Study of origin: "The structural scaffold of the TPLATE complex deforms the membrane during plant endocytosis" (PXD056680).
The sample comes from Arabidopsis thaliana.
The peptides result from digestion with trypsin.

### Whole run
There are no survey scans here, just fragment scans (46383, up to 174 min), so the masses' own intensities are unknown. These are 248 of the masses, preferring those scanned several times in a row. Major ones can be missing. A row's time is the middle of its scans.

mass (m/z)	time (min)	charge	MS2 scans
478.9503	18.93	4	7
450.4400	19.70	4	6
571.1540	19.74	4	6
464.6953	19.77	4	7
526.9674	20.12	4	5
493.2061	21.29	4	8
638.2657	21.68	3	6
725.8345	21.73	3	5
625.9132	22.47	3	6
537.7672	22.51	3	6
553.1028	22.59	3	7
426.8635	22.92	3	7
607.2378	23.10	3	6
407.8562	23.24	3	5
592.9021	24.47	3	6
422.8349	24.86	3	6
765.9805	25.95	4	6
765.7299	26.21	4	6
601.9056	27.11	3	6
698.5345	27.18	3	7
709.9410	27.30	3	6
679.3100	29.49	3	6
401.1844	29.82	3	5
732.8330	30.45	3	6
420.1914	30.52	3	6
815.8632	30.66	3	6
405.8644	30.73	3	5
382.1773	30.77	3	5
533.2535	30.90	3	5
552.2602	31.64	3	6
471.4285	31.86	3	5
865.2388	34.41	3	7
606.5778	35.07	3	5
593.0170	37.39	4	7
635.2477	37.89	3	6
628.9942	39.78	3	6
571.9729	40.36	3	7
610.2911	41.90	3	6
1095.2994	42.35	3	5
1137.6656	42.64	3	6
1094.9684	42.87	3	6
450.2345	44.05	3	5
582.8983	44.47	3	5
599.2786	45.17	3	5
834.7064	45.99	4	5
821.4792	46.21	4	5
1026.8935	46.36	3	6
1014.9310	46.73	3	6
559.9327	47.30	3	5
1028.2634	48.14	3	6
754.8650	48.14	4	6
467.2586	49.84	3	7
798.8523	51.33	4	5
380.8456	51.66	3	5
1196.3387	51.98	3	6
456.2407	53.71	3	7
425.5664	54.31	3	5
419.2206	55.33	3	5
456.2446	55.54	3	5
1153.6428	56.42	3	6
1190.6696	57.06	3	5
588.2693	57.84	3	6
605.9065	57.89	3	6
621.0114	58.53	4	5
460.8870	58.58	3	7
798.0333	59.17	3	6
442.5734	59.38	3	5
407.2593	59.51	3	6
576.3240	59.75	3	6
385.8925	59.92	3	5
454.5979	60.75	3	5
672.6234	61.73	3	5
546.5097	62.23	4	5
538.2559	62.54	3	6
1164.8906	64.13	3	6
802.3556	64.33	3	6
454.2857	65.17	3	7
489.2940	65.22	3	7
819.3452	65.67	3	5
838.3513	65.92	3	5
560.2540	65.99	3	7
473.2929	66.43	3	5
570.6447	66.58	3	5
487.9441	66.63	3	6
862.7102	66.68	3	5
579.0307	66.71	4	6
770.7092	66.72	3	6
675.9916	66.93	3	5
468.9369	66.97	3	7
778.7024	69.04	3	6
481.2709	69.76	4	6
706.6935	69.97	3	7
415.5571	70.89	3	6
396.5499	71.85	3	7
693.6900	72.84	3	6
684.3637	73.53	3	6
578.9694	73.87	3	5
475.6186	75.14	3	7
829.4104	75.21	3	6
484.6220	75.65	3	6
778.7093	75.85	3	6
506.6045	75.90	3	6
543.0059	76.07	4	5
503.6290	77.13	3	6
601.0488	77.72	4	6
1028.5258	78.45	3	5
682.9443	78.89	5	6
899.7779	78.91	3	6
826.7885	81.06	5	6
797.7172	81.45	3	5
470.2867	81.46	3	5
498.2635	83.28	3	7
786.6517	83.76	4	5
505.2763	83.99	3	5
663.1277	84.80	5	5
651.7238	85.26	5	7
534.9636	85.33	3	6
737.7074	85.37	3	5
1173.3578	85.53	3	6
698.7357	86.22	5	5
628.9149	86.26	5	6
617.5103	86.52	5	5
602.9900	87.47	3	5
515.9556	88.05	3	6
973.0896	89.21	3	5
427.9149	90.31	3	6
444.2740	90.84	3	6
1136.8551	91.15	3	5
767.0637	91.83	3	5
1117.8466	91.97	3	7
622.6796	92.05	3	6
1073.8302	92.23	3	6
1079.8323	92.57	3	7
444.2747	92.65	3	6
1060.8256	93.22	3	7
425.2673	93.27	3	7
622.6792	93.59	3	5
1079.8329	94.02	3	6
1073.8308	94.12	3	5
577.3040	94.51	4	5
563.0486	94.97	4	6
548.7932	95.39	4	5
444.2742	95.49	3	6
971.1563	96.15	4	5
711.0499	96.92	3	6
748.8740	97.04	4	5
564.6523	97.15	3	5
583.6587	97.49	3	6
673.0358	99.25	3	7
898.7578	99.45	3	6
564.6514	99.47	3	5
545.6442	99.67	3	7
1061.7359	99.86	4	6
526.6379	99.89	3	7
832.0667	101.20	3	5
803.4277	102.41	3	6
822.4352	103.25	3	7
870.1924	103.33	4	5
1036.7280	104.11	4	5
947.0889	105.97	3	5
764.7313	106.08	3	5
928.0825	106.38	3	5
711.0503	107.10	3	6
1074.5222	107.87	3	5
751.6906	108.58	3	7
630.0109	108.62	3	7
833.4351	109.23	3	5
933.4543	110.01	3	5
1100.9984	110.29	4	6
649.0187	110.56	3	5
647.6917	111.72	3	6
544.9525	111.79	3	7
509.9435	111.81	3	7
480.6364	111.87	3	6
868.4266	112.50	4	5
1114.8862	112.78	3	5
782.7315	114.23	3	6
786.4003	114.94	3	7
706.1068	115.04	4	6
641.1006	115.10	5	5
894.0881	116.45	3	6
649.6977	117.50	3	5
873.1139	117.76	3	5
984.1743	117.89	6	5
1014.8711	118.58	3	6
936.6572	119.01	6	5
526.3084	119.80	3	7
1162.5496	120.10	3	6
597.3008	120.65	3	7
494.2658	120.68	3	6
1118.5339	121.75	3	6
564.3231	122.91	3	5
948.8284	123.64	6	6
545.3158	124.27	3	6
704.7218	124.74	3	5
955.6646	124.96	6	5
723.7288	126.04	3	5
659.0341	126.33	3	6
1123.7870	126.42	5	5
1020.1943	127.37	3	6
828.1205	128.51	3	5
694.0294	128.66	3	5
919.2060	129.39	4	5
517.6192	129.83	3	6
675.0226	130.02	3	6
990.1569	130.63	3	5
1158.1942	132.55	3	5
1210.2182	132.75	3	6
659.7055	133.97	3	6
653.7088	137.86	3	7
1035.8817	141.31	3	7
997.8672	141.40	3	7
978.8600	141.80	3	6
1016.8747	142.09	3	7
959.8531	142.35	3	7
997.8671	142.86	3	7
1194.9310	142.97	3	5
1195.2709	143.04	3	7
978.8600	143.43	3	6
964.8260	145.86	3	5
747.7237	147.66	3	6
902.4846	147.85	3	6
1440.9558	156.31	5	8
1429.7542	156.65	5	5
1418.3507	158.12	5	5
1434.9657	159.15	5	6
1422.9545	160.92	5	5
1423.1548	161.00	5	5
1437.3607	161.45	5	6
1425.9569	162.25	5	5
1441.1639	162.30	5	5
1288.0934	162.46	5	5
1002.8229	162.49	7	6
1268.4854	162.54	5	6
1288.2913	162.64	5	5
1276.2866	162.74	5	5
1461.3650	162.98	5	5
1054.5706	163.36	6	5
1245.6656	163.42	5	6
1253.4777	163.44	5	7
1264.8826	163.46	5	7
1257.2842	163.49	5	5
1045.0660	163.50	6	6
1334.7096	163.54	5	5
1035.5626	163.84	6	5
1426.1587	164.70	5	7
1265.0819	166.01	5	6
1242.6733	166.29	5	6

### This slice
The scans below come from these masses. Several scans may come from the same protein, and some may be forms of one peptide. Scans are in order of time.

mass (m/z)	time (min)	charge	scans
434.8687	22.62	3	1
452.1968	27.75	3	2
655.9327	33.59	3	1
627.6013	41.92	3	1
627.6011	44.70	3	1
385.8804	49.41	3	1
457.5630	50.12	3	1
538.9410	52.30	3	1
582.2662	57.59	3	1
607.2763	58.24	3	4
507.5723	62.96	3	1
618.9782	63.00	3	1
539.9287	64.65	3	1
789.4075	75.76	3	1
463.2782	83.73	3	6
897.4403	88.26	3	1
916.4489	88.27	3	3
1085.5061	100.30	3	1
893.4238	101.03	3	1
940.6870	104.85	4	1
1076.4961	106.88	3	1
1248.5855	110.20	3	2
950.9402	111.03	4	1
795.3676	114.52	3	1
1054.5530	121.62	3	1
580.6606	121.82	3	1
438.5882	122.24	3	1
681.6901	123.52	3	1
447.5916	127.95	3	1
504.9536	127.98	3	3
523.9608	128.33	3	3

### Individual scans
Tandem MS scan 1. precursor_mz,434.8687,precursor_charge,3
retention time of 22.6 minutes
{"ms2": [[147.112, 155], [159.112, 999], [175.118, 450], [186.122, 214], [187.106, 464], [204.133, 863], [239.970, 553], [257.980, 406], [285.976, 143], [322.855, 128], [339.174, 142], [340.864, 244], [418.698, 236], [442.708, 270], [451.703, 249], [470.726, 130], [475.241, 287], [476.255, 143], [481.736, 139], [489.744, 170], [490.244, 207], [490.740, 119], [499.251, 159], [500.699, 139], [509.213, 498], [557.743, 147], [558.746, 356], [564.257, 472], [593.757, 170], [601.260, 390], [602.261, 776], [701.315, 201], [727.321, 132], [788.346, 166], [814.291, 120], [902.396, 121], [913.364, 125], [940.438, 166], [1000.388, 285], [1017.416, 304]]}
Top hit: VSVDNSHGSTDGK 99%
Source protein: hypothetical protein (AT9943_LOCUS9821, A0A7G2EET5)
Annotated peaks:
  159.11 a2
  204.13 y2
  602.26 y12++
  509.21 y10++
  564.26 y6
  187.11 b2
  558.75 y11++
  1017.42 y10
  1000.39 y10-NH3
  451.70 y9++
  186.12 y2-H2O
  701.32 y7
  788.35 y8
  147.11 y1
  500.70 y10-NH3++
  902.40 y9

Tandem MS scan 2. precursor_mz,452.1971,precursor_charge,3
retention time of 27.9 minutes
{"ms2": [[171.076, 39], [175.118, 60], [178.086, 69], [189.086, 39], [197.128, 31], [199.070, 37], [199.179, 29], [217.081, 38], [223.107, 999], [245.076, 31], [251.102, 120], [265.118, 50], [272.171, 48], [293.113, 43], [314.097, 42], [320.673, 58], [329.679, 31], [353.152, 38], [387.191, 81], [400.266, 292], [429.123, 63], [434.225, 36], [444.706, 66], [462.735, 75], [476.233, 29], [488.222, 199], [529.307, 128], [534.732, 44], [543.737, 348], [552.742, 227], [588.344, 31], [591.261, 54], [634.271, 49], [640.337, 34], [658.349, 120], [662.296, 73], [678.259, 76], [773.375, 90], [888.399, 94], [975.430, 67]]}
Top hit: SYESDDEEPRK 99%
Source protein: SH3 domain-containing protein (AXX17_At2g06100, A0A178VS05)
Annotated peaks:
  223.11 a2
  543.74 y9-H2O++
  400.27 y3
  552.74 y9++
  488.22 y8++
  529.31 y4
  251.10 b2
  658.35 y5
  888.40 y7
  773.38 y6
  387.19 y6++
  975.43 y8
  444.71 y7++
  320.67 y5-H2O++
  265.12 internal-YE-CO
  634.27 y10++
  293.11 internal-YE
  189.09 internal-ES-CO
  217.08 internal-ES
  199.07 internal-ES-H2O
  640.34 y5-H2O
  329.68 y5++
  245.08 internal-DE

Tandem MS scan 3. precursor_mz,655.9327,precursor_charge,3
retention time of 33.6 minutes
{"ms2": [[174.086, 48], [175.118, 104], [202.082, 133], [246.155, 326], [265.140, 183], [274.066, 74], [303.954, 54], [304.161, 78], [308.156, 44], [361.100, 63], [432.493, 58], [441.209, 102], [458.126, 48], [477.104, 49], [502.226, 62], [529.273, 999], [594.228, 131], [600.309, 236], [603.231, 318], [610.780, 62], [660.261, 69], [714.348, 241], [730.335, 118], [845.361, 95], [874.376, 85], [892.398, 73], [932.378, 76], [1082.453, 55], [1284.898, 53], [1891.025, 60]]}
Top hit: NSSGAQDSTDEC[Carbamidomethyl]NAPADAR 99%
Source protein: GBF-interacting protein 1 N-terminal domain-containing protein (Q9LVK1)
Annotated peaks:
  529.27 y5
  246.16 y2
  714.35 y7
  600.31 y6
  265.14 y5++
  202.08 b2
  175.12 y1
  874.38 y8
  660.26 b7
  502.23 y9++
  174.09 a2

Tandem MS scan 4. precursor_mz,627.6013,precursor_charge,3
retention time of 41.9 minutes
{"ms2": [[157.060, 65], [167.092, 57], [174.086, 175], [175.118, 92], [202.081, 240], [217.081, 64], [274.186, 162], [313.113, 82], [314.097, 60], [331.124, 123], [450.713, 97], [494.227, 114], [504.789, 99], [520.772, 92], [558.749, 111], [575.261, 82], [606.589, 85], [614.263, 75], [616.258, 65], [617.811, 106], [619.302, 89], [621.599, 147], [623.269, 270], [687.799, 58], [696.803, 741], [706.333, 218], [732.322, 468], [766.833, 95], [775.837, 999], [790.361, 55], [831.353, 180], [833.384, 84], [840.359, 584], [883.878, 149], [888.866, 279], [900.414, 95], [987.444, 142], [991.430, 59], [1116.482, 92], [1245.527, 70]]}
Top hit: NSESAFEESH[Carbamidomethyl]SSEEVR 90%
Source protein: GBF-interacting protein 1 N-terminal domain-containing protein (Q9LVK1)
Annotated peaks:
  775.84 y13++
  696.80 y11++
  840.36 y14++
  732.32 y12++
  623.27 y10++
  202.08 b2
  706.33 y6
  831.35 y14-H2O++
  174.09 a2
  274.19 y2
  883.88 y15++
  621.60 precursor-H2O+++
  987.44 y8
  331.12 b3
  494.23 y8++
  558.75 y9++
  450.71 y7++
  766.83 y13-H2O++
  900.41 y7
  1116.48 y9
  175.12 y1
  619.30 y5
  313.11 b3-H2O
  614.26 y10-H2O++
  1245.53 y10
  217.08 internal-SE
  314.10 b3-NH3
  687.80 y11-H2O++

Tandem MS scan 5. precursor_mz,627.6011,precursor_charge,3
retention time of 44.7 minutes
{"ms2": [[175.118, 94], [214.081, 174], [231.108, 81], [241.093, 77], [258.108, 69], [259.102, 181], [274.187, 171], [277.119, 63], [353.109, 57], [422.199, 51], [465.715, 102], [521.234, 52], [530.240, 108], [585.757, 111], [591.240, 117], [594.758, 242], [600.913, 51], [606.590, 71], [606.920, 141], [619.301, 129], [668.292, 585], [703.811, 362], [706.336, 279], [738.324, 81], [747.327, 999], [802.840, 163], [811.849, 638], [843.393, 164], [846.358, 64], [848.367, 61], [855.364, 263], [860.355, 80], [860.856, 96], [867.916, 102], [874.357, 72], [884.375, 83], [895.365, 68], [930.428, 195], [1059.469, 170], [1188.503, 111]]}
The same precursor as scan 4, but 3 min later. A modification may sit on another residue here, which would move the fragments between the two sites. Shared peaks include that scan's y1, y2, y5 and y6.
Top hit: [Carbamidomethyl]-NSESAFEESHSSEEVR 85%
Source protein: GBF-interacting protein 1 N-terminal domain-containing protein (Q9LVK1)
Annotated peaks:
  747.33 y13++
  811.85 y14++
  668.29 y11++
  703.81 y12++
  706.34 y6
  855.36 y15++
  594.76 y10++
  930.43 y8
  259.10 b2
  274.19 y2
  1059.47 y9
  843.39 y7
  802.84 y14-H2O++
  619.30 y5
  1188.50 y10
  585.76 y10-H2O++
  530.24 y9++
  465.72 y8++
  175.12 y1
  738.32 y13-H2O++
  231.11 a2
  241.09 b2-H2O
  846.36 y15-H2O++
  277.12 internal-FE
  521.23 y9-H2O++
  422.20 y7++

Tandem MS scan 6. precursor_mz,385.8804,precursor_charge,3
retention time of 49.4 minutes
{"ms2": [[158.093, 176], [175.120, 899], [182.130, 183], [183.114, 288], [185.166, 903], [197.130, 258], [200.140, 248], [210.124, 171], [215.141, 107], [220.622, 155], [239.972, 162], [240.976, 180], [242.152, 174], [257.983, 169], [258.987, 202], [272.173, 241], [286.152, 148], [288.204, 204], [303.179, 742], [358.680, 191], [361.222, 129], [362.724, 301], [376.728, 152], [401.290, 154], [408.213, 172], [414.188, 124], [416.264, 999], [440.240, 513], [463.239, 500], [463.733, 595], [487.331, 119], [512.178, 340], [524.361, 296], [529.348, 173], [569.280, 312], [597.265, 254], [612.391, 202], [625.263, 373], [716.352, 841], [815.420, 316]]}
Top hit: VIQVFEHGAR 99%
Source protein: Cleavage and polyadenylation specificity factor subunit 1 (CPSF160, Q9FGR0)
Annotated peaks:
  185.17 a2
  175.12 y1
  716.35 y6
  303.18 y3
  463.73 y8-NH3++
  440.24 y4
  463.24 y8-H2O++
  815.42 y7
  569.28 y5
  358.68 y6++
  158.09 y1-NH3
  242.15 internal-IQ
  408.21 y7++
  220.62 y4++
  286.15 y3-NH3

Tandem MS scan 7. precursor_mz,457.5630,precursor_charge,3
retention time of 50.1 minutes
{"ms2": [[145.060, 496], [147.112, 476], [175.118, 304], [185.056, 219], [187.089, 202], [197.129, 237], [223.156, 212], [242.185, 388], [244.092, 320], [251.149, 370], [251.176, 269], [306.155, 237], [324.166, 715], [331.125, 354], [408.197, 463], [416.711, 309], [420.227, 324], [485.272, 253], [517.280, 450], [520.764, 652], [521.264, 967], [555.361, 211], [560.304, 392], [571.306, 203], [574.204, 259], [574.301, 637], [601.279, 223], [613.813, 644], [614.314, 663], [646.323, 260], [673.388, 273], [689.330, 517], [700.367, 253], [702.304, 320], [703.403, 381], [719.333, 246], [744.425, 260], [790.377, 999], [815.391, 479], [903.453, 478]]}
Top hit: GSSVHITDGPC[Carbamidomethyl]LK 99%
Source protein: Putative pectate lyase 11 (At3g27400, Q9LTZ0)
Annotated peaks:
  790.38 y7
  324.17 internal-SVH
  614.31 y11++ 13C
  520.76 y9++
  613.81 y11++
  574.30 y5
  689.33 y6
  145.06 b2
  903.45 y8
  147.11 y1
  517.28 y4
  242.19 y2-H2O
  420.23 y3
  306.16 internal-SVH-H2O

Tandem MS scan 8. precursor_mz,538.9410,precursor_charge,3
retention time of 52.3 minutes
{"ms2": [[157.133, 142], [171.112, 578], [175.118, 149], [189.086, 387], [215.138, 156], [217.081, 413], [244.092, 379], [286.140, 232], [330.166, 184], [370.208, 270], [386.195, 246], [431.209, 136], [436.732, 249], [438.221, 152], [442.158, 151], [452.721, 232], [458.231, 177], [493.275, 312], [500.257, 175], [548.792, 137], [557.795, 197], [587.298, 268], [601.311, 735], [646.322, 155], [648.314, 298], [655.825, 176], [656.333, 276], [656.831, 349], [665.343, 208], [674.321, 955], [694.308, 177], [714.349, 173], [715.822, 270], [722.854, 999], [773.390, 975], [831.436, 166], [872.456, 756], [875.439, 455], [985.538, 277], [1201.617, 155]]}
Top hit: GLDQSEIVVSSHSTR 99%
Source protein: Uncharacterized protein F15G16.80 (F15G16.80, Q9M369)
Annotated peaks:
  722.85 y13++
  773.39 y7
  674.32 y6
  872.46 y8
  601.31 y11++
  171.11 b2
  217.08 internal-SE
  189.09 internal-ST
  244.09 internal-DQ
  656.83 y12-NH3++
  493.28 y9++
  985.54 y9
  656.33 y12-H2O++
  436.73 y8++
  286.14 b3
  665.34 y12++
  557.80 y10++
  330.17 internal-SEI
  500.26 y4
  1201.62 y11
  175.12 y1
  548.79 y10-H2O++

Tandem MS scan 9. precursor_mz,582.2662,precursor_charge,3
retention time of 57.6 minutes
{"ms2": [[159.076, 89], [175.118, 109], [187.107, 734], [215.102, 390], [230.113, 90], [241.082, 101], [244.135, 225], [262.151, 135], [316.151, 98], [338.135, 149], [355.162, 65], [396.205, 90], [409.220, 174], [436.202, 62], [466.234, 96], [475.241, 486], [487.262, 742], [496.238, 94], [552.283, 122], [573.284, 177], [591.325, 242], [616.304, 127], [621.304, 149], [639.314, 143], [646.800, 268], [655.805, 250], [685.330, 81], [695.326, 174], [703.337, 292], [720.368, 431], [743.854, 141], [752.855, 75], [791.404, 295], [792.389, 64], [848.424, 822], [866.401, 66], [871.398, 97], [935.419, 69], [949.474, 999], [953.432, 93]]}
Top hit: unidentified

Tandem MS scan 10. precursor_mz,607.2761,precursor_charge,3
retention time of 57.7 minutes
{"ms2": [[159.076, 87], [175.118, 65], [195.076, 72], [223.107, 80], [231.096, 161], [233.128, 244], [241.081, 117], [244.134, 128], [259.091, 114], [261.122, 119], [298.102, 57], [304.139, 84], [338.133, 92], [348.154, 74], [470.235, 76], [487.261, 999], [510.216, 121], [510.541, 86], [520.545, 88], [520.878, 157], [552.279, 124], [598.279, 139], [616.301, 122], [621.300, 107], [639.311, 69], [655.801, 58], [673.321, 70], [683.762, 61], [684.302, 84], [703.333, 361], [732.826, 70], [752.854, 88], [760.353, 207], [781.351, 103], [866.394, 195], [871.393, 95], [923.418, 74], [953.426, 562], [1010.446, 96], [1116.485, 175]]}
Top hit: no confident match

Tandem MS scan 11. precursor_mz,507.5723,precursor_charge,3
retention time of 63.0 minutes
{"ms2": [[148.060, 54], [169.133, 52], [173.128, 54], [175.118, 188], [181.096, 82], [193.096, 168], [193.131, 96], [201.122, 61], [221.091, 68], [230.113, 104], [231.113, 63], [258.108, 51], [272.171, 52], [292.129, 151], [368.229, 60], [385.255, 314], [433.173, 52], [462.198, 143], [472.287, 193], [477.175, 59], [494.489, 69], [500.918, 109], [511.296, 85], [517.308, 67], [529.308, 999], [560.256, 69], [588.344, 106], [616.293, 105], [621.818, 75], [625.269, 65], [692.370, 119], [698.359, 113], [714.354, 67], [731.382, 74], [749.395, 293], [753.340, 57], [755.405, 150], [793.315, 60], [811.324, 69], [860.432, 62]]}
Top hit: YQSTYEGYGSPIR 99%
Source protein: SH3 domain-containing protein (AXX17_At2g06100, A0A178VS05)
Annotated peaks:
  529.31 y5
  385.26 y3
  749.40 y7
  472.29 y4
  175.12 y1
  193.10 internal-GY-CO
  292.13 b2
  462.20 b4-H2O
  692.37 y6
  193.13 y3++
  511.30 y5-H2O
  731.38 y7-H2O
  811.32 b7-H2O
  221.09 internal-GY
  368.23 y3-NH3

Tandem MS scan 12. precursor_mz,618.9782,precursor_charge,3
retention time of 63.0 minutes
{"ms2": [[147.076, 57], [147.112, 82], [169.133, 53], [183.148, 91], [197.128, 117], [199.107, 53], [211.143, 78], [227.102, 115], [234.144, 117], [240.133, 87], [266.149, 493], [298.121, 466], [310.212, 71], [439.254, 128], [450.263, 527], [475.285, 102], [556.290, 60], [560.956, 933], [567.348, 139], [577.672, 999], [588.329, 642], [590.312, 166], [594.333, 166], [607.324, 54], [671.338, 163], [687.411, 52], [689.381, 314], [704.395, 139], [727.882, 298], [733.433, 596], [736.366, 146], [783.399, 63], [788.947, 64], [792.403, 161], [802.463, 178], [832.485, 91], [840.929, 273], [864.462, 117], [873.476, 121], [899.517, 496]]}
Top hit: SSPELTETHGEALLQSR 90%
Source protein: Uncharacterized protein F15G16.80 (F15G16.80, Q9M369)
Annotated peaks:
  560.96 y15+++
  727.88 y13++
  840.93 y15++
  671.34 y12++
  792.40 y14++
  873.48 y8
  783.40 y14-H2O++
  556.29 y10++
  147.08 a2
  687.41 y6

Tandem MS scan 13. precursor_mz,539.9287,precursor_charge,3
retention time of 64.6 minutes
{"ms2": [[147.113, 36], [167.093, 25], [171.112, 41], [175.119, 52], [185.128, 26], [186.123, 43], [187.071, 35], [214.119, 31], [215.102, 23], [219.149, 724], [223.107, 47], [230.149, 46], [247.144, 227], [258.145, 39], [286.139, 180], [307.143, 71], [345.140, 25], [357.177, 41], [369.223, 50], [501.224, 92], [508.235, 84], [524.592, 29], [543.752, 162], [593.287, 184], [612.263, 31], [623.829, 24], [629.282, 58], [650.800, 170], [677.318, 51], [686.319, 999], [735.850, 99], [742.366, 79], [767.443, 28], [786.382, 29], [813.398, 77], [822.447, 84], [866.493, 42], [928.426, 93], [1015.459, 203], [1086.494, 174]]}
Top hit: FVADVASDALQH[Carbamidomethyl]C[Carbamidomethyl]K 90%
Source protein: Transcription initiation factor TFIID subunit 10 (TAF10, O04173)
Annotated peaks:
  686.32 y12++
  219.15 a2
  247.14 b2
  1015.46 y8
  593.29 y10++
  286.14 internal-VAD
  1086.49 y9
  650.80 y11++
  543.75 y9++
  735.85 y13++
  928.43 y7
  501.22 y3
  508.24 y8++
  742.37 y5
  813.40 y6
  307.14 y2
  629.28 y4
  677.32 y12-H2O++
  357.18 internal-ADVA
  171.11 internal-VA
  258.15 internal-VAS
  147.11 y1
  187.07 internal-AD
  185.13 internal-AL
  345.14 internal-ASDA
  215.10 internal-DV

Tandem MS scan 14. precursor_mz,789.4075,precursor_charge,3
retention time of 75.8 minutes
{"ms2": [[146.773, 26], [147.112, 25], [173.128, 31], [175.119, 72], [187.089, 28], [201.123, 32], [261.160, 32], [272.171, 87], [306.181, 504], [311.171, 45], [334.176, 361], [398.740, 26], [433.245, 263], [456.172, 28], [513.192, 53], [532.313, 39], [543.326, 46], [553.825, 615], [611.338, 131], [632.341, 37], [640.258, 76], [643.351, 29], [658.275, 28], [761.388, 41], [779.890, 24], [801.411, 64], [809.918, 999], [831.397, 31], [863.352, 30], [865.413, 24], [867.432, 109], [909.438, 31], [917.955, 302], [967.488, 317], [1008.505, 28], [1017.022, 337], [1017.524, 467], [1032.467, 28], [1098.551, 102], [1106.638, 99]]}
Top hit: [Carbamidomethyl]-IYVVTDPANDDPVNPRPGTLR 85%
Source protein: Putative pectate lyase 11 (At3g27400, Q9LTZ0)
Annotated peaks:
  809.92 y15++
  553.83 y10++
  306.18 a2
  1017.52 y19++ 13C
  334.18 b2
  1017.02 y19++
  967.49 y18++
  917.96 y17++
  433.25 b3
  611.34 y11++
  867.43 y16++
  1098.55 y20++
  1106.64 y10
  175.12 y1
  801.41 y15-NH3++
  513.19 internal-PANDD
  543.33 y5
  311.17 internal-PVN
  761.39 y14++
  532.31 b4
  201.12 internal-VT
  173.13 internal-VT-CO
  909.44 y17-NH3++
  1008.51 y19-NH3++
  398.74 y7++

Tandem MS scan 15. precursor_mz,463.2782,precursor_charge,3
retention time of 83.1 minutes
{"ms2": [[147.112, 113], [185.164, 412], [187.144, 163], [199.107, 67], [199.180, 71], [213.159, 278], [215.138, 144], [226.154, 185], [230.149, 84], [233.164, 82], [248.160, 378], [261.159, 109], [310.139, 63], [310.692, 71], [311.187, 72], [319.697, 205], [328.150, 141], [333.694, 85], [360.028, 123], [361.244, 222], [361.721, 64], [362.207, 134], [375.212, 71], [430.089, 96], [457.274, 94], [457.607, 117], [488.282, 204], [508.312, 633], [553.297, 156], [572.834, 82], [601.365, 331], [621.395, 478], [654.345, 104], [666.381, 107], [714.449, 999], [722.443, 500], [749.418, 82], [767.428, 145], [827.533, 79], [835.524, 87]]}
Top hit: no confident match

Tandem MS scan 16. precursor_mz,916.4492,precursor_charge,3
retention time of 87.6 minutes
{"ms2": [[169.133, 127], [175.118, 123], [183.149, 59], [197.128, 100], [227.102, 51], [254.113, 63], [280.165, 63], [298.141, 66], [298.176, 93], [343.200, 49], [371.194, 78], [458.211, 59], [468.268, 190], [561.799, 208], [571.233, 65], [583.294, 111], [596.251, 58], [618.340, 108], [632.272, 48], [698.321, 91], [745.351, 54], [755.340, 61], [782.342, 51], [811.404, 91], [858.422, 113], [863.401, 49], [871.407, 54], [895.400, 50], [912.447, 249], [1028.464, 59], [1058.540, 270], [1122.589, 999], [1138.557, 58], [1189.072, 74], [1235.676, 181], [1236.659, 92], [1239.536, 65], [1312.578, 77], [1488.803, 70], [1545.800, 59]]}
Top hit: SSPVTC[Carbamidomethyl]PEASADGPGVLPITIDDH[Carbamidomethyl]VR 40%
Source protein: GBF-interacting protein 1 N-terminal domain-containing protein (Q9LVK1), if the peptide is right
Annotated peaks:
  1122.59 y9
  1058.54 y20++
  912.45 y7
  561.80 y9++
  468.27 y3
  1235.68 y10
  169.13 internal-PV-CO
  175.12 y1
  858.42 y24+++
  583.29 y4
  618.34 y10++
  197.13 internal-PV
  298.18 internal-PVT
  811.40 y6
  698.32 y5
  371.19 b4
  1189.07 y22++
  1488.80 y13
  298.14 internal-PEA
  571.23 internal-PEASAD
  280.17 internal-PVT-H2O
  254.11 b3-H2O
  1138.56 y21++
  227.10 internal-PE
  343.20 a4
  632.27 b6

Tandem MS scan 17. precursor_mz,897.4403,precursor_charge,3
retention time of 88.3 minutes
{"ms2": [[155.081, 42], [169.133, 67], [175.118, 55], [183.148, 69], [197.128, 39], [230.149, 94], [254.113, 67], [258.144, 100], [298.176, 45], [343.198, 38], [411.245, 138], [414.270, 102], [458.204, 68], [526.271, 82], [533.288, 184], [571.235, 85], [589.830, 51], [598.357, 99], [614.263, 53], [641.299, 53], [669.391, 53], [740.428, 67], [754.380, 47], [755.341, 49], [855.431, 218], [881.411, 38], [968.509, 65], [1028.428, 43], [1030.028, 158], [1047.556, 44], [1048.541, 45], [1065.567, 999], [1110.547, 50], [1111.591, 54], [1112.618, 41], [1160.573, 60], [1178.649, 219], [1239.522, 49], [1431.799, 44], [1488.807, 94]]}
Top hit: SSPVTC[Carbamidomethyl]PEASADGPGVLPITIDDHVR 99%
Source protein: GBF-interacting protein 1 N-terminal domain-containing protein (Q9LVK1)
Annotated peaks:
  1065.57 y9
  1178.65 y10
  855.43 y7
  533.29 y9++
  1030.03 y20++
  411.25 y3
  1488.81 y14
  571.24 internal-PEASAD
  526.27 y4
  458.20 internal-PVTC[Carbamidomethyl]
  254.11 b3-H2O
  169.13 internal-PV-CO
  968.51 y8
  1160.57 y22++
  175.12 y1
  641.30 y5
  614.26 b6-H2O
  589.83 y10++
  754.38 y6
  1048.54 y9-NH3
  298.18 internal-PVT
  1431.80 y13
  1047.56 y9-H2O
  155.08 internal-GP
  197.13 internal-PV

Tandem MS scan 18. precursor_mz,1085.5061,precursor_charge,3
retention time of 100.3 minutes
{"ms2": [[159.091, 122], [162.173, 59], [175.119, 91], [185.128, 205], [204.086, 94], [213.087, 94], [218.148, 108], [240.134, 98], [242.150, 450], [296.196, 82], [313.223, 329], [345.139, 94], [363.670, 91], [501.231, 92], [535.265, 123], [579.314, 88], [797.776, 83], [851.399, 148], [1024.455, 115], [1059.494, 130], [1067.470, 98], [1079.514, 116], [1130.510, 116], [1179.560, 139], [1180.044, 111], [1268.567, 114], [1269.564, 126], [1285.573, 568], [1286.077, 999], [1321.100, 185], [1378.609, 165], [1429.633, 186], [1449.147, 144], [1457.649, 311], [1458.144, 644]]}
Top hit: IAGVGTDAPDVEEENVFSRPSVGYDDMWAK 90%
Source protein: SH3 domain-containing protein (AXX17_At2g06100, A0A178VS05)
Annotated peaks:
  1286.08 y22++ 13C
  1458.14 y26++ 13C
  1285.57 y22++
  242.15 b3
  1457.65 y26++
  185.13 b2
  1321.10 y23++
  1378.61 y24++
  1449.15 y26-NH3++
  1179.56 y20++
  1269.56 y11 13C
  535.27 y4
  159.09 imm(W)
  1079.51 precursor-H2O+++
  1268.57 y11
  218.15 y2
  1067.47 y9-NH3
  213.09 internal-PD
  345.14 internal-GTDA

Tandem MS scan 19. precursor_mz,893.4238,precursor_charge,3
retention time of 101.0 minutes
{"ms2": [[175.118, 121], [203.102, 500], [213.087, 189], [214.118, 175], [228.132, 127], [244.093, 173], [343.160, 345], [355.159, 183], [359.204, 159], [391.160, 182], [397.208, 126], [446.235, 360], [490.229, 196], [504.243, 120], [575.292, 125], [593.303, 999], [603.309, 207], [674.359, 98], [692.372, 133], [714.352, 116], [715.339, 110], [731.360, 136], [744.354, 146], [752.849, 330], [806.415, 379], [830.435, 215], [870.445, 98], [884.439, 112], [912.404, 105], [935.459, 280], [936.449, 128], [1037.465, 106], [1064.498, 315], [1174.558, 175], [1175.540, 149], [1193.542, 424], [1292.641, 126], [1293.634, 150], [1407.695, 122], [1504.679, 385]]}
Top hit: VNEFIAGVGTDAPDVEEENVFSRPS 99%
Source protein: SH3 domain-containing protein (AXX17_At2g06100, A0A178VS05)
Annotated peaks:
  593.30 y5
  203.10 y2
  1193.54 y10
  1504.68 y13
  806.42 y7
  446.24 y4
  343.16 b3
  752.85 y13++
  1064.50 y9
  935.46 y8
  830.44 b8
  603.31 b5
  490.23 b4
  213.09 internal-PD
  391.16 internal-NEF
  214.12 b2
  244.09 internal-NE
  359.20 y3
  1175.54 y10-H2O
  692.37 y6
  228.13 internal-AGV
  575.29 y5-H2O
  504.24 internal-NEFI
  714.35 b7-NH3

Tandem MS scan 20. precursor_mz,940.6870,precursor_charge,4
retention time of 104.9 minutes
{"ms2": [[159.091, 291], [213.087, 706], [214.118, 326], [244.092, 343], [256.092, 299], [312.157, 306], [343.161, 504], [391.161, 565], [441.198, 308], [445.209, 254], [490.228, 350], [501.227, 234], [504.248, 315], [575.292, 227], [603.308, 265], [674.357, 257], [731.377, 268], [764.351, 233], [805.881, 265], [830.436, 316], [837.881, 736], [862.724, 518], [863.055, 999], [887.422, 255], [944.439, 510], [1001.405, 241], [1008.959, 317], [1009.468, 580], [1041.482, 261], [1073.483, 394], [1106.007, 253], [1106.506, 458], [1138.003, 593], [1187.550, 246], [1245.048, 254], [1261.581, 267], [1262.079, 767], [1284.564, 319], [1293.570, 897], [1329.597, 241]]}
Against scan 19, the neutral mass is about 1081.47 Da heavier. Shared peaks include scan 19's b2, b3, b4, b5 and b8. Moved by the same mass, divided by the ion's charge: scan 19's y2 to 1284.56 (y11 here), y13++ to 1293.57 (y22++ here).
Top hit: VNEFIAGVGTDAPDVEEENVFSRPSVGYDDM[Oxidation]WAK 98%
Source protein: SH3 domain-containing protein (AXX17_At2g06100, A0A178VS05)
Annotated peaks:
  863.06 y22+++ 13C
  1293.57 y22++
  1262.08 y22-CH4SO++ 13C
  837.88 y14++
  213.09 internal-PD
  1138.00 y19++
  1009.47 y17++ 13C
  391.16 y6++
  862.72 y22+++
  944.44 y16++
  343.16 b3
  1106.51 y19-CH4SO++ 13C
  1073.48 y18++
  490.23 b4
  244.09 internal-NE
  214.12 b2
  1284.56 y11
  1008.96 y17++
  830.44 b8
  504.25 internal-NEFI
  441.20 internal-PDVE
  312.16 internal-PDV
  159.09 imm(W)
  731.38 b7
  1261.58 y22-CH4SO++
  603.31 b5
  805.88 y14-CH4SO++
  1041.48 y18-CH4SO++
  674.36 b6
  887.42 y15++
  1245.05 y21++
  1106.01 y19-CH4SO++
  1187.55 y20++
  1001.41 y8
  764.35 y13++

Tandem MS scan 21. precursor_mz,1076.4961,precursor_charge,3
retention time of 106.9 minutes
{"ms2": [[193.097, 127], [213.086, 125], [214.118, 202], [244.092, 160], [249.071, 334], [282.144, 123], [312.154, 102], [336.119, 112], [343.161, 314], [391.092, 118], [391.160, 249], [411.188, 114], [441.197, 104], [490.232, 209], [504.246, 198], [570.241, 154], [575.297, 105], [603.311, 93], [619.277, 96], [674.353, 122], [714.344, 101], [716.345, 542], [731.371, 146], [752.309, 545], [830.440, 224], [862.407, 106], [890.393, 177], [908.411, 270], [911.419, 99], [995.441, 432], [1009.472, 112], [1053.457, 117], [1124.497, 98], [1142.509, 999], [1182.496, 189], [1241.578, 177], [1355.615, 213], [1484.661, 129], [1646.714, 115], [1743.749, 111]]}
Against scan 19, the neutral mass is about 549.22 Da heavier. The peaks in common include that scan's b2, b3, b4, b5 and b8. Shifted by that mass: scan 19's y2 to 752.31 (y7 here), y3 to 908.41 (y8 here), y4 to 995.44 (y9 here), y5 to 1142.51 (y10 here), y6 to 1241.58 (y11 here).
Top hit: VNEFIAGVGTDAPDVEEENVFSRPSVGYDD 99%
Source protein: SH3 domain-containing protein (AXX17_At2g06100, A0A178VS05)
Annotated peaks:
  1142.51 y10
  752.31 y7
  995.44 y9
  249.07 y2
  343.16 b3
  908.41 y8
  391.16 internal-NEF
  830.44 b8
  1355.62 y12
  490.23 b4
  214.12 b2
  504.25 internal-NEFI
  1241.58 y11
  890.39 y8-H2O
  244.09 internal-NE
  570.24 internal-PDVEE
  731.37 b7
  1484.66 y13
  213.09 internal-PD
  674.35 b6
  336.12 internal-GYD
  441.20 internal-PDVE
  312.15 internal-PDV
  714.34 b7-NH3
  1124.50 y10-H2O
  603.31 b5

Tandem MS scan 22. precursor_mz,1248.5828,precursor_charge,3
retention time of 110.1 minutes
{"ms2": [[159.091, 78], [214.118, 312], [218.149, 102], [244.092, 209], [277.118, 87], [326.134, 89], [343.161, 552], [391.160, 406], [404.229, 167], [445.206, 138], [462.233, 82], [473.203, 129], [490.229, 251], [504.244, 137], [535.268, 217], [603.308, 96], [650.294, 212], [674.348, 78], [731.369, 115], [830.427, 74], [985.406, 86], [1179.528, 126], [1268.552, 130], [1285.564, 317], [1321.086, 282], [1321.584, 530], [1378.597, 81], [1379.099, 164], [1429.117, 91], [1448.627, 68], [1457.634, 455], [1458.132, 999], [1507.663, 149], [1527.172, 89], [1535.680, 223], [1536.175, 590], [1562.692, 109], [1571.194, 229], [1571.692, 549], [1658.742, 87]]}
Compared with scan 20, this peptide measures about 15.99 Da lighter. Recurring here: scan 20's b2, b3, b4, b5, b6, b7 and b8. Moved by the same mass, divided by the ion's charge: that scan's y8 to 985.41, y11 to 1268.55, y20++ to 1179.53, y22++ to 1285.56.
Top hit: VNEFIAGVGTDAPDVEEENVFSRPSVGYDDMWAK 99%
Source protein: SH3 domain-containing protein (AXX17_At2g06100, A0A178VS05)
Annotated peaks:
  1458.13 y26++ 13C
  1536.18 y28++ 13C
  343.16 b3
  1571.69 y29++ 13C
  1321.58 y23++ 13C
  1457.63 y26++
  391.16 internal-NEF
  1285.56 y22++
  214.12 b2
  1321.09 y23++
  490.23 b4
  1571.19 y29++
  1535.68 y28++
  535.27 y4
  650.29 y5
  244.09 internal-NE
  404.23 y3
  1379.10 y24++ 13C
  504.24 internal-NEFI
  1268.55 y11
  473.20 b4-NH3
  1179.53 y20++
  731.37 b7
  1562.69 y29-NH3++
  218.15 y2
  603.31 b5
  1429.12 y25++
  326.13 b3-NH3
  1527.17 y28-NH3++
  1658.74 y14
  277.12 internal-EF
  985.41 y8
  462.23 a4
  1378.60 y24++
  159.09 imm(W)
  674.35 b6
  830.43 b8
  1448.63 y26-H2O++

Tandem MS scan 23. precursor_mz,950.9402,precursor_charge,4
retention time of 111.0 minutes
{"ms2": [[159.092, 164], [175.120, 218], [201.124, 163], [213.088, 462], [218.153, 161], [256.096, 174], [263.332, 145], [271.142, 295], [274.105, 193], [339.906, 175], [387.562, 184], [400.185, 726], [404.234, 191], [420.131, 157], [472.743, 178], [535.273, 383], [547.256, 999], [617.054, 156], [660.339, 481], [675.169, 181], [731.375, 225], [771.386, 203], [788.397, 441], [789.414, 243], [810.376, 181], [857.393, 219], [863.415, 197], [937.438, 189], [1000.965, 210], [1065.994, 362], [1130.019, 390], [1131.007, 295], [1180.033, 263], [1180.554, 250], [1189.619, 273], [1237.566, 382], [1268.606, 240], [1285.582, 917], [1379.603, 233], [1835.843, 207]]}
Top hit: [Carbamidomethyl]-VNEFIAGVGTDAPDVEEENVFSRPSVGYDDMWAK 40%
Source protein: SH3 domain-containing protein (AXX17_At2g06100, A0A178VS05), if the peptide is right
Annotated peaks:
  547.26 b4
  1285.58 y22++
  400.19 b3
  660.34 b5
  213.09 internal-PD
  788.40 b7
  1130.02 y19++
  535.27 y4
  271.14 b2
  731.38 b6
  857.39 y22+++
  1000.97 y17++
  274.11 internal-GTD
  404.23 y3
  256.10 internal-GTD-H2O
  159.09 imm(W)
  201.12 y2-NH3
  218.15 y2

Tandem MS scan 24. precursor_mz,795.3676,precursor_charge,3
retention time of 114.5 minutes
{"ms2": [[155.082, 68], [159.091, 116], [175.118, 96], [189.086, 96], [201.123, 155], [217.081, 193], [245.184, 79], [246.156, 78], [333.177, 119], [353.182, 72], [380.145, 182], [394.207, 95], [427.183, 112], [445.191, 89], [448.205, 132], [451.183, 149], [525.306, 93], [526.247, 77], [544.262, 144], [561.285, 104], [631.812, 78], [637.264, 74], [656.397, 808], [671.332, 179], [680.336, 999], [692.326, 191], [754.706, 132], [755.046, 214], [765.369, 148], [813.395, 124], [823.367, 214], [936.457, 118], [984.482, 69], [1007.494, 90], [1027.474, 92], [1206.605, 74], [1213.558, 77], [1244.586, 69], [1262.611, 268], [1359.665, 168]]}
Top hit: SEYAWESATPPGTALMMLDADK 99%
Source protein: SH3 domain-containing protein (AXX17_At2g06100, A0A178VS05)
Annotated peaks:
  680.34 y13++
  1262.61 y12
  823.37 y7
  217.08 b2
  692.33 y6
  380.15 b3
  671.33 y13-H2O++
  1359.67 y13
  451.18 b4
  544.26 y5-NH3
  448.21 y4
  333.18 y3
  936.46 y8
  159.09 imm(W)
  561.29 y5
  189.09 a2
  1007.49 y9
  631.81 y12++
  637.26 b5
  353.18 internal-TPPG
  1244.59 y12-H2O
  155.08 internal-PG

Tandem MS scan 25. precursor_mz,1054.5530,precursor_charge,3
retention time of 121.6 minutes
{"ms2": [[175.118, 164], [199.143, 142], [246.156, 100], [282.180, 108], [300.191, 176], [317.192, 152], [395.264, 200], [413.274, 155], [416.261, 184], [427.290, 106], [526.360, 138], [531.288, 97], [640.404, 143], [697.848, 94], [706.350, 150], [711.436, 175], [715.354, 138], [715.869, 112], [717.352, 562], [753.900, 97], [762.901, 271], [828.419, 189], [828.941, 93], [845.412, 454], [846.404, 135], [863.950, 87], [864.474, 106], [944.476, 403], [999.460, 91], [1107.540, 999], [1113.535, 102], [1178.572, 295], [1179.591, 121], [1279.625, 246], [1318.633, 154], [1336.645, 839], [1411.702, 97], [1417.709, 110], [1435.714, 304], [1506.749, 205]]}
Top hit: VVTLLNASTGENETLLAVGTAYVQGEDVAAR 99%
Source protein: Cleavage and polyadenylation specificity factor subunit 1 (CPSF160, Q9FGR0)
Annotated peaks:
  1107.54 y10
  1336.65 y13
  717.35 y7
  845.41 y8
  944.48 y9
  1435.71 y14
  1178.57 y11
  1279.63 y12
  1506.75 y15
  395.26 b4-H2O
  416.26 y4
  300.19 b3
  711.44 b7
  175.12 y1
  413.27 b4
  1318.63 y26++
  317.19 y3
  640.40 b6
  199.14 b2
  526.36 b5
  1417.71 y14-H2O
  282.18 b3-H2O
  427.29 internal-VTLL
  246.16 y2
  531.29 y5
  1411.70 b14-H2O

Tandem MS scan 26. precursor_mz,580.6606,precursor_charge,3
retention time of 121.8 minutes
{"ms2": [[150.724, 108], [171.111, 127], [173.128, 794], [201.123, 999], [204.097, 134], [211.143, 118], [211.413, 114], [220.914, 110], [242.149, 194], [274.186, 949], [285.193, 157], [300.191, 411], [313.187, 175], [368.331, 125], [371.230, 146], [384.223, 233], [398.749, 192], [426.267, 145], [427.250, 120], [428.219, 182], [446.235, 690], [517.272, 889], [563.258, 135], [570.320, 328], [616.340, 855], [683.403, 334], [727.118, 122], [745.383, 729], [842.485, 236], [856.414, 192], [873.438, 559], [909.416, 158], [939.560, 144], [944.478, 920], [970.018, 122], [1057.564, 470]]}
Top hit: SLVAAAGIIAQEVAGDVR 99%
Source protein: Elongation factor 2 (LOS1, Q9ASR1)
Annotated peaks:
  201.12 b2
  274.19 y2
  944.48 y9
  517.27 y5
  616.34 y6
  173.13 a2
  745.38 y7
  446.24 y4
  873.44 y8
  1057.56 y10
  300.19 b3
  683.40 b8
  570.32 b7
  242.15 internal-VAA
  856.41 y8-NH3
  313.19 internal-IAQ
  371.23 b4
  171.11 internal-VA

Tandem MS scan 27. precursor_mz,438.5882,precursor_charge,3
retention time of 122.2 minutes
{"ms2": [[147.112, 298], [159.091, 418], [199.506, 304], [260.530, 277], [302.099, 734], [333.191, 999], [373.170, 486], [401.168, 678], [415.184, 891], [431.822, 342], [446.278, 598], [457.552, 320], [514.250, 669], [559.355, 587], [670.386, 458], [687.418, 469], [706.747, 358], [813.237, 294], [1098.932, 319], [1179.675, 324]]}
Top hit: IDADVLQLLWK 99%
Source protein: SH3 domain-containing protein (AXX17_At2g06100, A0A178VS05)
Annotated peaks:
  333.19 y2
  415.18 b4
  302.10 internal-DAD
  401.17 internal-DADV
  514.25 b5
  446.28 y3
  559.36 y4
  687.42 y5
  670.39 y5-NH3
  159.09 imm(W)
  147.11 y1

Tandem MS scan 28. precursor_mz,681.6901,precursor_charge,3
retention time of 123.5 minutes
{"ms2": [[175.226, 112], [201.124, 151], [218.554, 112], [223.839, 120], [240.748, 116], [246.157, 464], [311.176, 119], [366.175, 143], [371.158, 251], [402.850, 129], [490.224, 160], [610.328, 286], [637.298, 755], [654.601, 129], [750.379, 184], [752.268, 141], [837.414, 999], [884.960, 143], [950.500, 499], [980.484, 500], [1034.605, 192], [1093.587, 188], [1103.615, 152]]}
Top hit: not identified

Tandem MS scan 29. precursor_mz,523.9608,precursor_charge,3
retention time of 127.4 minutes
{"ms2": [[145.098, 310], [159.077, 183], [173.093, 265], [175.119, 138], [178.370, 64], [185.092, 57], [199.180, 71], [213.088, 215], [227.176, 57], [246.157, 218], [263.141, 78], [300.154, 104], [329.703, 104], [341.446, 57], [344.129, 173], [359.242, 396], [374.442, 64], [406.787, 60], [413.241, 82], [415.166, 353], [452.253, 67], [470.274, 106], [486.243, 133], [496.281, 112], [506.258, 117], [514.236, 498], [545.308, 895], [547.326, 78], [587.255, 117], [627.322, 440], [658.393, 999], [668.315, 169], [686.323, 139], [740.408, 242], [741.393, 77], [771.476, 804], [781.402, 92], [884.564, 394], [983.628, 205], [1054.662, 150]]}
Top hit: ATPDMAVILLE[Carbamidomethyl]IAR 90%
Source protein: SH3 domain-containing protein (AXX17_At2g06100, A0A178VS05)
Annotated peaks:
  658.39 y5
  545.31 y4
  771.48 y6
  514.24 internal-PDMAV
  627.32 internal-PDMAVI
  359.24 y3
  884.56 y7
  415.17 internal-PDMA
  145.10 a2
  173.09 b2
  246.16 y2
  213.09 internal-PD
  983.63 y8
  344.13 internal-PDM
  668.32 b7-H2O
  1054.66 y9
  686.32 b7
  175.12 y1
  587.26 b6
  329.70 y5++
  781.40 b8-H2O
  413.24 internal-LLE[Carbamidomethyl]
  199.18 internal-IL-CO
  227.18 internal-IL
  185.09 internal-PD-CO

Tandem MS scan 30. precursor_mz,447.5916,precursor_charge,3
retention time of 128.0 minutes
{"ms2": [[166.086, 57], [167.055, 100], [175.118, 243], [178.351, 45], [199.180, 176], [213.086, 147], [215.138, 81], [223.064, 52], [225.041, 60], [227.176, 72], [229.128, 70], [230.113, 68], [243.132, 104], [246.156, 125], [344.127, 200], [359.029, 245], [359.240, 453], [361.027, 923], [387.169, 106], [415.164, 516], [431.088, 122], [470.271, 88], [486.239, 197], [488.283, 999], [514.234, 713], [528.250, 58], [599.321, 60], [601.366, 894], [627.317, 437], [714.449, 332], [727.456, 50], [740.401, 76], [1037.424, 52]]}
Against scan 29, this peptide measures about 229.11 Da lighter. The peaks in common include scan 29's y1, y2 and y3.
Top hit: PDMAVILLEIAR 99%
Source protein: SH3 domain-containing protein (AXX17_At2g06100, A0A178VS05)
Annotated peaks:
  488.28 y4
  601.37 y5
  514.23 b5
  415.16 b4
  359.24 y3
  627.32 b6
  714.45 y6
  175.12 y1
  344.13 b3
  486.24 a5
  199.18 internal-IL-CO
  213.09 b2
  246.16 y2
  387.17 a4
  243.13 internal-LE
  470.27 y4-H2O
  215.14 internal-LE-CO
  740.40 b7
  227.18 internal-IL
  229.13 y2-NH3
  599.32 a6

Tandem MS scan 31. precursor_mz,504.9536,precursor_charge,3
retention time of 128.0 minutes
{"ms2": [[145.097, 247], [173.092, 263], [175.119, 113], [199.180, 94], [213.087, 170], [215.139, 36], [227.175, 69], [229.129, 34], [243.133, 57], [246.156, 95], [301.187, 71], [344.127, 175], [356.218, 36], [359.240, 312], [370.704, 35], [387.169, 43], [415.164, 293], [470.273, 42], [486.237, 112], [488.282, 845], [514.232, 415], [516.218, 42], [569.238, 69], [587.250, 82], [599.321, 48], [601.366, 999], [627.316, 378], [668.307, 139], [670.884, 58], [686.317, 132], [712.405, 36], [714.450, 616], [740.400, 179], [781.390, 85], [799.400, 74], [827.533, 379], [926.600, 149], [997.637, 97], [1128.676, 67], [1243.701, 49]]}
Relative to scan 29, the neutral mass is about 57.02 Da lighter. Shared peaks include that scan's b2, b6, b7, y1, y2 and y3. Moved by the same mass, divided by the ion's charge: that scan's y4 to 488.28, y5 to 601.37, y5++ to 301.19, y6 to 714.45, y7 to 827.53.
Top hit: ATPDMAVILLEIAR 99%
Source protein: SH3 domain-containing protein (AXX17_At2g06100, A0A178VS05)
Annotated peaks:
  601.37 y5
  488.28 y4
  714.45 y6
  514.23 internal-PDMAV
  827.53 y7
  627.32 internal-PDMAVI
  359.24 y3
  415.16 internal-PDMA
  173.09 b2
  145.10 a2
  344.13 internal-PDM
  213.09 internal-PD
  926.60 y8
  668.31 b7-H2O
  686.32 b7
  175.12 y1
  997.64 y9
  246.16 y2
  199.18 internal-IL-CO
  781.39 b8-H2O
  587.25 b6
  799.40 b8
  301.19 y5++
  227.18 internal-IL
  569.24 b6-H2O
  1128.68 y10
  670.88 y12++
  243.13 internal-LE
  1243.70 y11
  470.27 y4-H2O
  712.41 y13-H2O++
  215.14 internal-LE-CO
  356.22 internal-LLE
  229.13 y2-NH3

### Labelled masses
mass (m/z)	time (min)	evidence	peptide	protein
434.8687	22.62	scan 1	VSVDNSHGSTDGK	hypothetical protein (A0A7G2EET5)
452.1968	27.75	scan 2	SYESDDEEPRK	SH3 domain-containing protein (A0A178VS05)
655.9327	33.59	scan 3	NSSGAQDSTDEC[Carbamidomethyl]NAPADAR	GBF-interacting protein 1 N-terminal domain-containing protein (Q9LVK1)
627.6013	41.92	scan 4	NSESAFEESH[Carbamidomethyl]SSEEVR	GBF-interacting protein 1 N-terminal domain-containing protein (Q9LVK1)
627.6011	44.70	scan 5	[Carbamidomethyl]-NSESAFEESHSSEEVR	GBF-interacting protein 1 N-terminal domain-containing protein (Q9LVK1)
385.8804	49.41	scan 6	VIQVFEHGAR	CPSF160
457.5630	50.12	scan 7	GSSVHITDGPC[Carbamidomethyl]LK	At3g27400
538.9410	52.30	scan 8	GLDQSEIVVSSHSTR	F15G16.80
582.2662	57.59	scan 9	not assigned	-
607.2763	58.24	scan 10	not assigned	-
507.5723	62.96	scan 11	YQSTYEGYGSPIR	SH3 domain-containing protein (A0A178VS05)
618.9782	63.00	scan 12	SSPELTETHGEALLQSR	F15G16.80
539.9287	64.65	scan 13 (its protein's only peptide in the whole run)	FVADVASDALQH[Carbamidomethyl]C[Carbamidomethyl]K	TAF10 (rests on one peptide)
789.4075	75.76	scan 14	[Carbamidomethyl]-IYVVTDPANDDPVNPRPGTLR	At3g27400
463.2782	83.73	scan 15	not assigned	-
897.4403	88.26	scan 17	SSPVTC[Carbamidomethyl]PEASADGPGVLPITIDDHVR	GBF-interacting protein 1 N-terminal domain-containing protein (Q9LVK1)
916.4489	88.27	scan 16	SSPVTC[Carbamidomethyl]PEASADGPGVLPITIDDH[Carbamidomethyl]VR (only a guess)	GBF-interacting protein 1 N-terminal domain-containing protein (Q9LVK1), if the peptide is right
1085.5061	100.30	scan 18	IAGVGTDAPDVEEENVFSRPSVGYDDMWAK	SH3 domain-containing protein (A0A178VS05)
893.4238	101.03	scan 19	VNEFIAGVGTDAPDVEEENVFSRPS	SH3 domain-containing protein (A0A178VS05)
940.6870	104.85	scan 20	VNEFIAGVGTDAPDVEEENVFSRPSVGYDDM[Oxidation]WAK	SH3 domain-containing protein (A0A178VS05)
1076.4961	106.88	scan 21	VNEFIAGVGTDAPDVEEENVFSRPSVGYDD	SH3 domain-containing protein (A0A178VS05)
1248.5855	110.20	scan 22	VNEFIAGVGTDAPDVEEENVFSRPSVGYDDMWAK	SH3 domain-containing protein (A0A178VS05)
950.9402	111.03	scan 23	[Carbamidomethyl]-VNEFIAGVGTDAPDVEEENVFSRPSVGYDDMWAK (only a guess)	SH3 domain-containing protein (A0A178VS05), if the peptide is right
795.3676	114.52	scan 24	SEYAWESATPPGTALMMLDADK	SH3 domain-containing protein (A0A178VS05)
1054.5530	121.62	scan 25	VVTLLNASTGENETLLAVGTAYVQGEDVAAR	CPSF160
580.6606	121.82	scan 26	SLVAAAGIIAQEVAGDVR	LOS1
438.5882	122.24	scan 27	IDADVLQLLWK	SH3 domain-containing protein (A0A178VS05)
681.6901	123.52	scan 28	not assigned	-
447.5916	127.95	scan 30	PDMAVILLEIAR	SH3 domain-containing protein (A0A178VS05)
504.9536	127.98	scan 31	ATPDMAVILLEIAR	SH3 domain-containing protein (A0A178VS05)
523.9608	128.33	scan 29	ATPDMAVILLE[Carbamidomethyl]IAR	SH3 domain-containing protein (A0A178VS05)

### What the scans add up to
- Scans 2, 11, 18, 19, 20, 21, 22, 24, 27, 29, 30 and 31: 10 peptides of SH3 domain-containing protein (AXX17_At2g06100, A0A178VS05). These scans cover residues 626-639, 649-659, 731-752, 988-1021, 1081-1093 and 1122-1132 of its 1196 residues. Scan 23 may belong here too.
- Scans 3, 4, 5 and 17: 3 peptides of GBF-interacting protein 1 N-terminal domain-containing protein (Q9LVK1). These scans cover residues 185-203, 445-460 and 465-490 of its 870 residues. Scan 16 may belong here too.
- Scans 6 and 25: 2 peptides of Cleavage and polyadenylation specificity factor subunit 1 (CPSF160, Q9FGR0). These scans cover residues 651-660 and 1116-1146 of its 1442 residues.
- Scans 7 and 14: 2 peptides of Putative pectate lyase 11 (At3g27400, Q9LTZ0). These scans cover residues 102-122 and 159-171 of its 412 residues.
- Scans 8 and 12: 2 peptides of Uncharacterized protein F15G16.80 (F15G16.80, Q9M369). These scans cover residues 498-514 and 977-991 of its 1388 residues.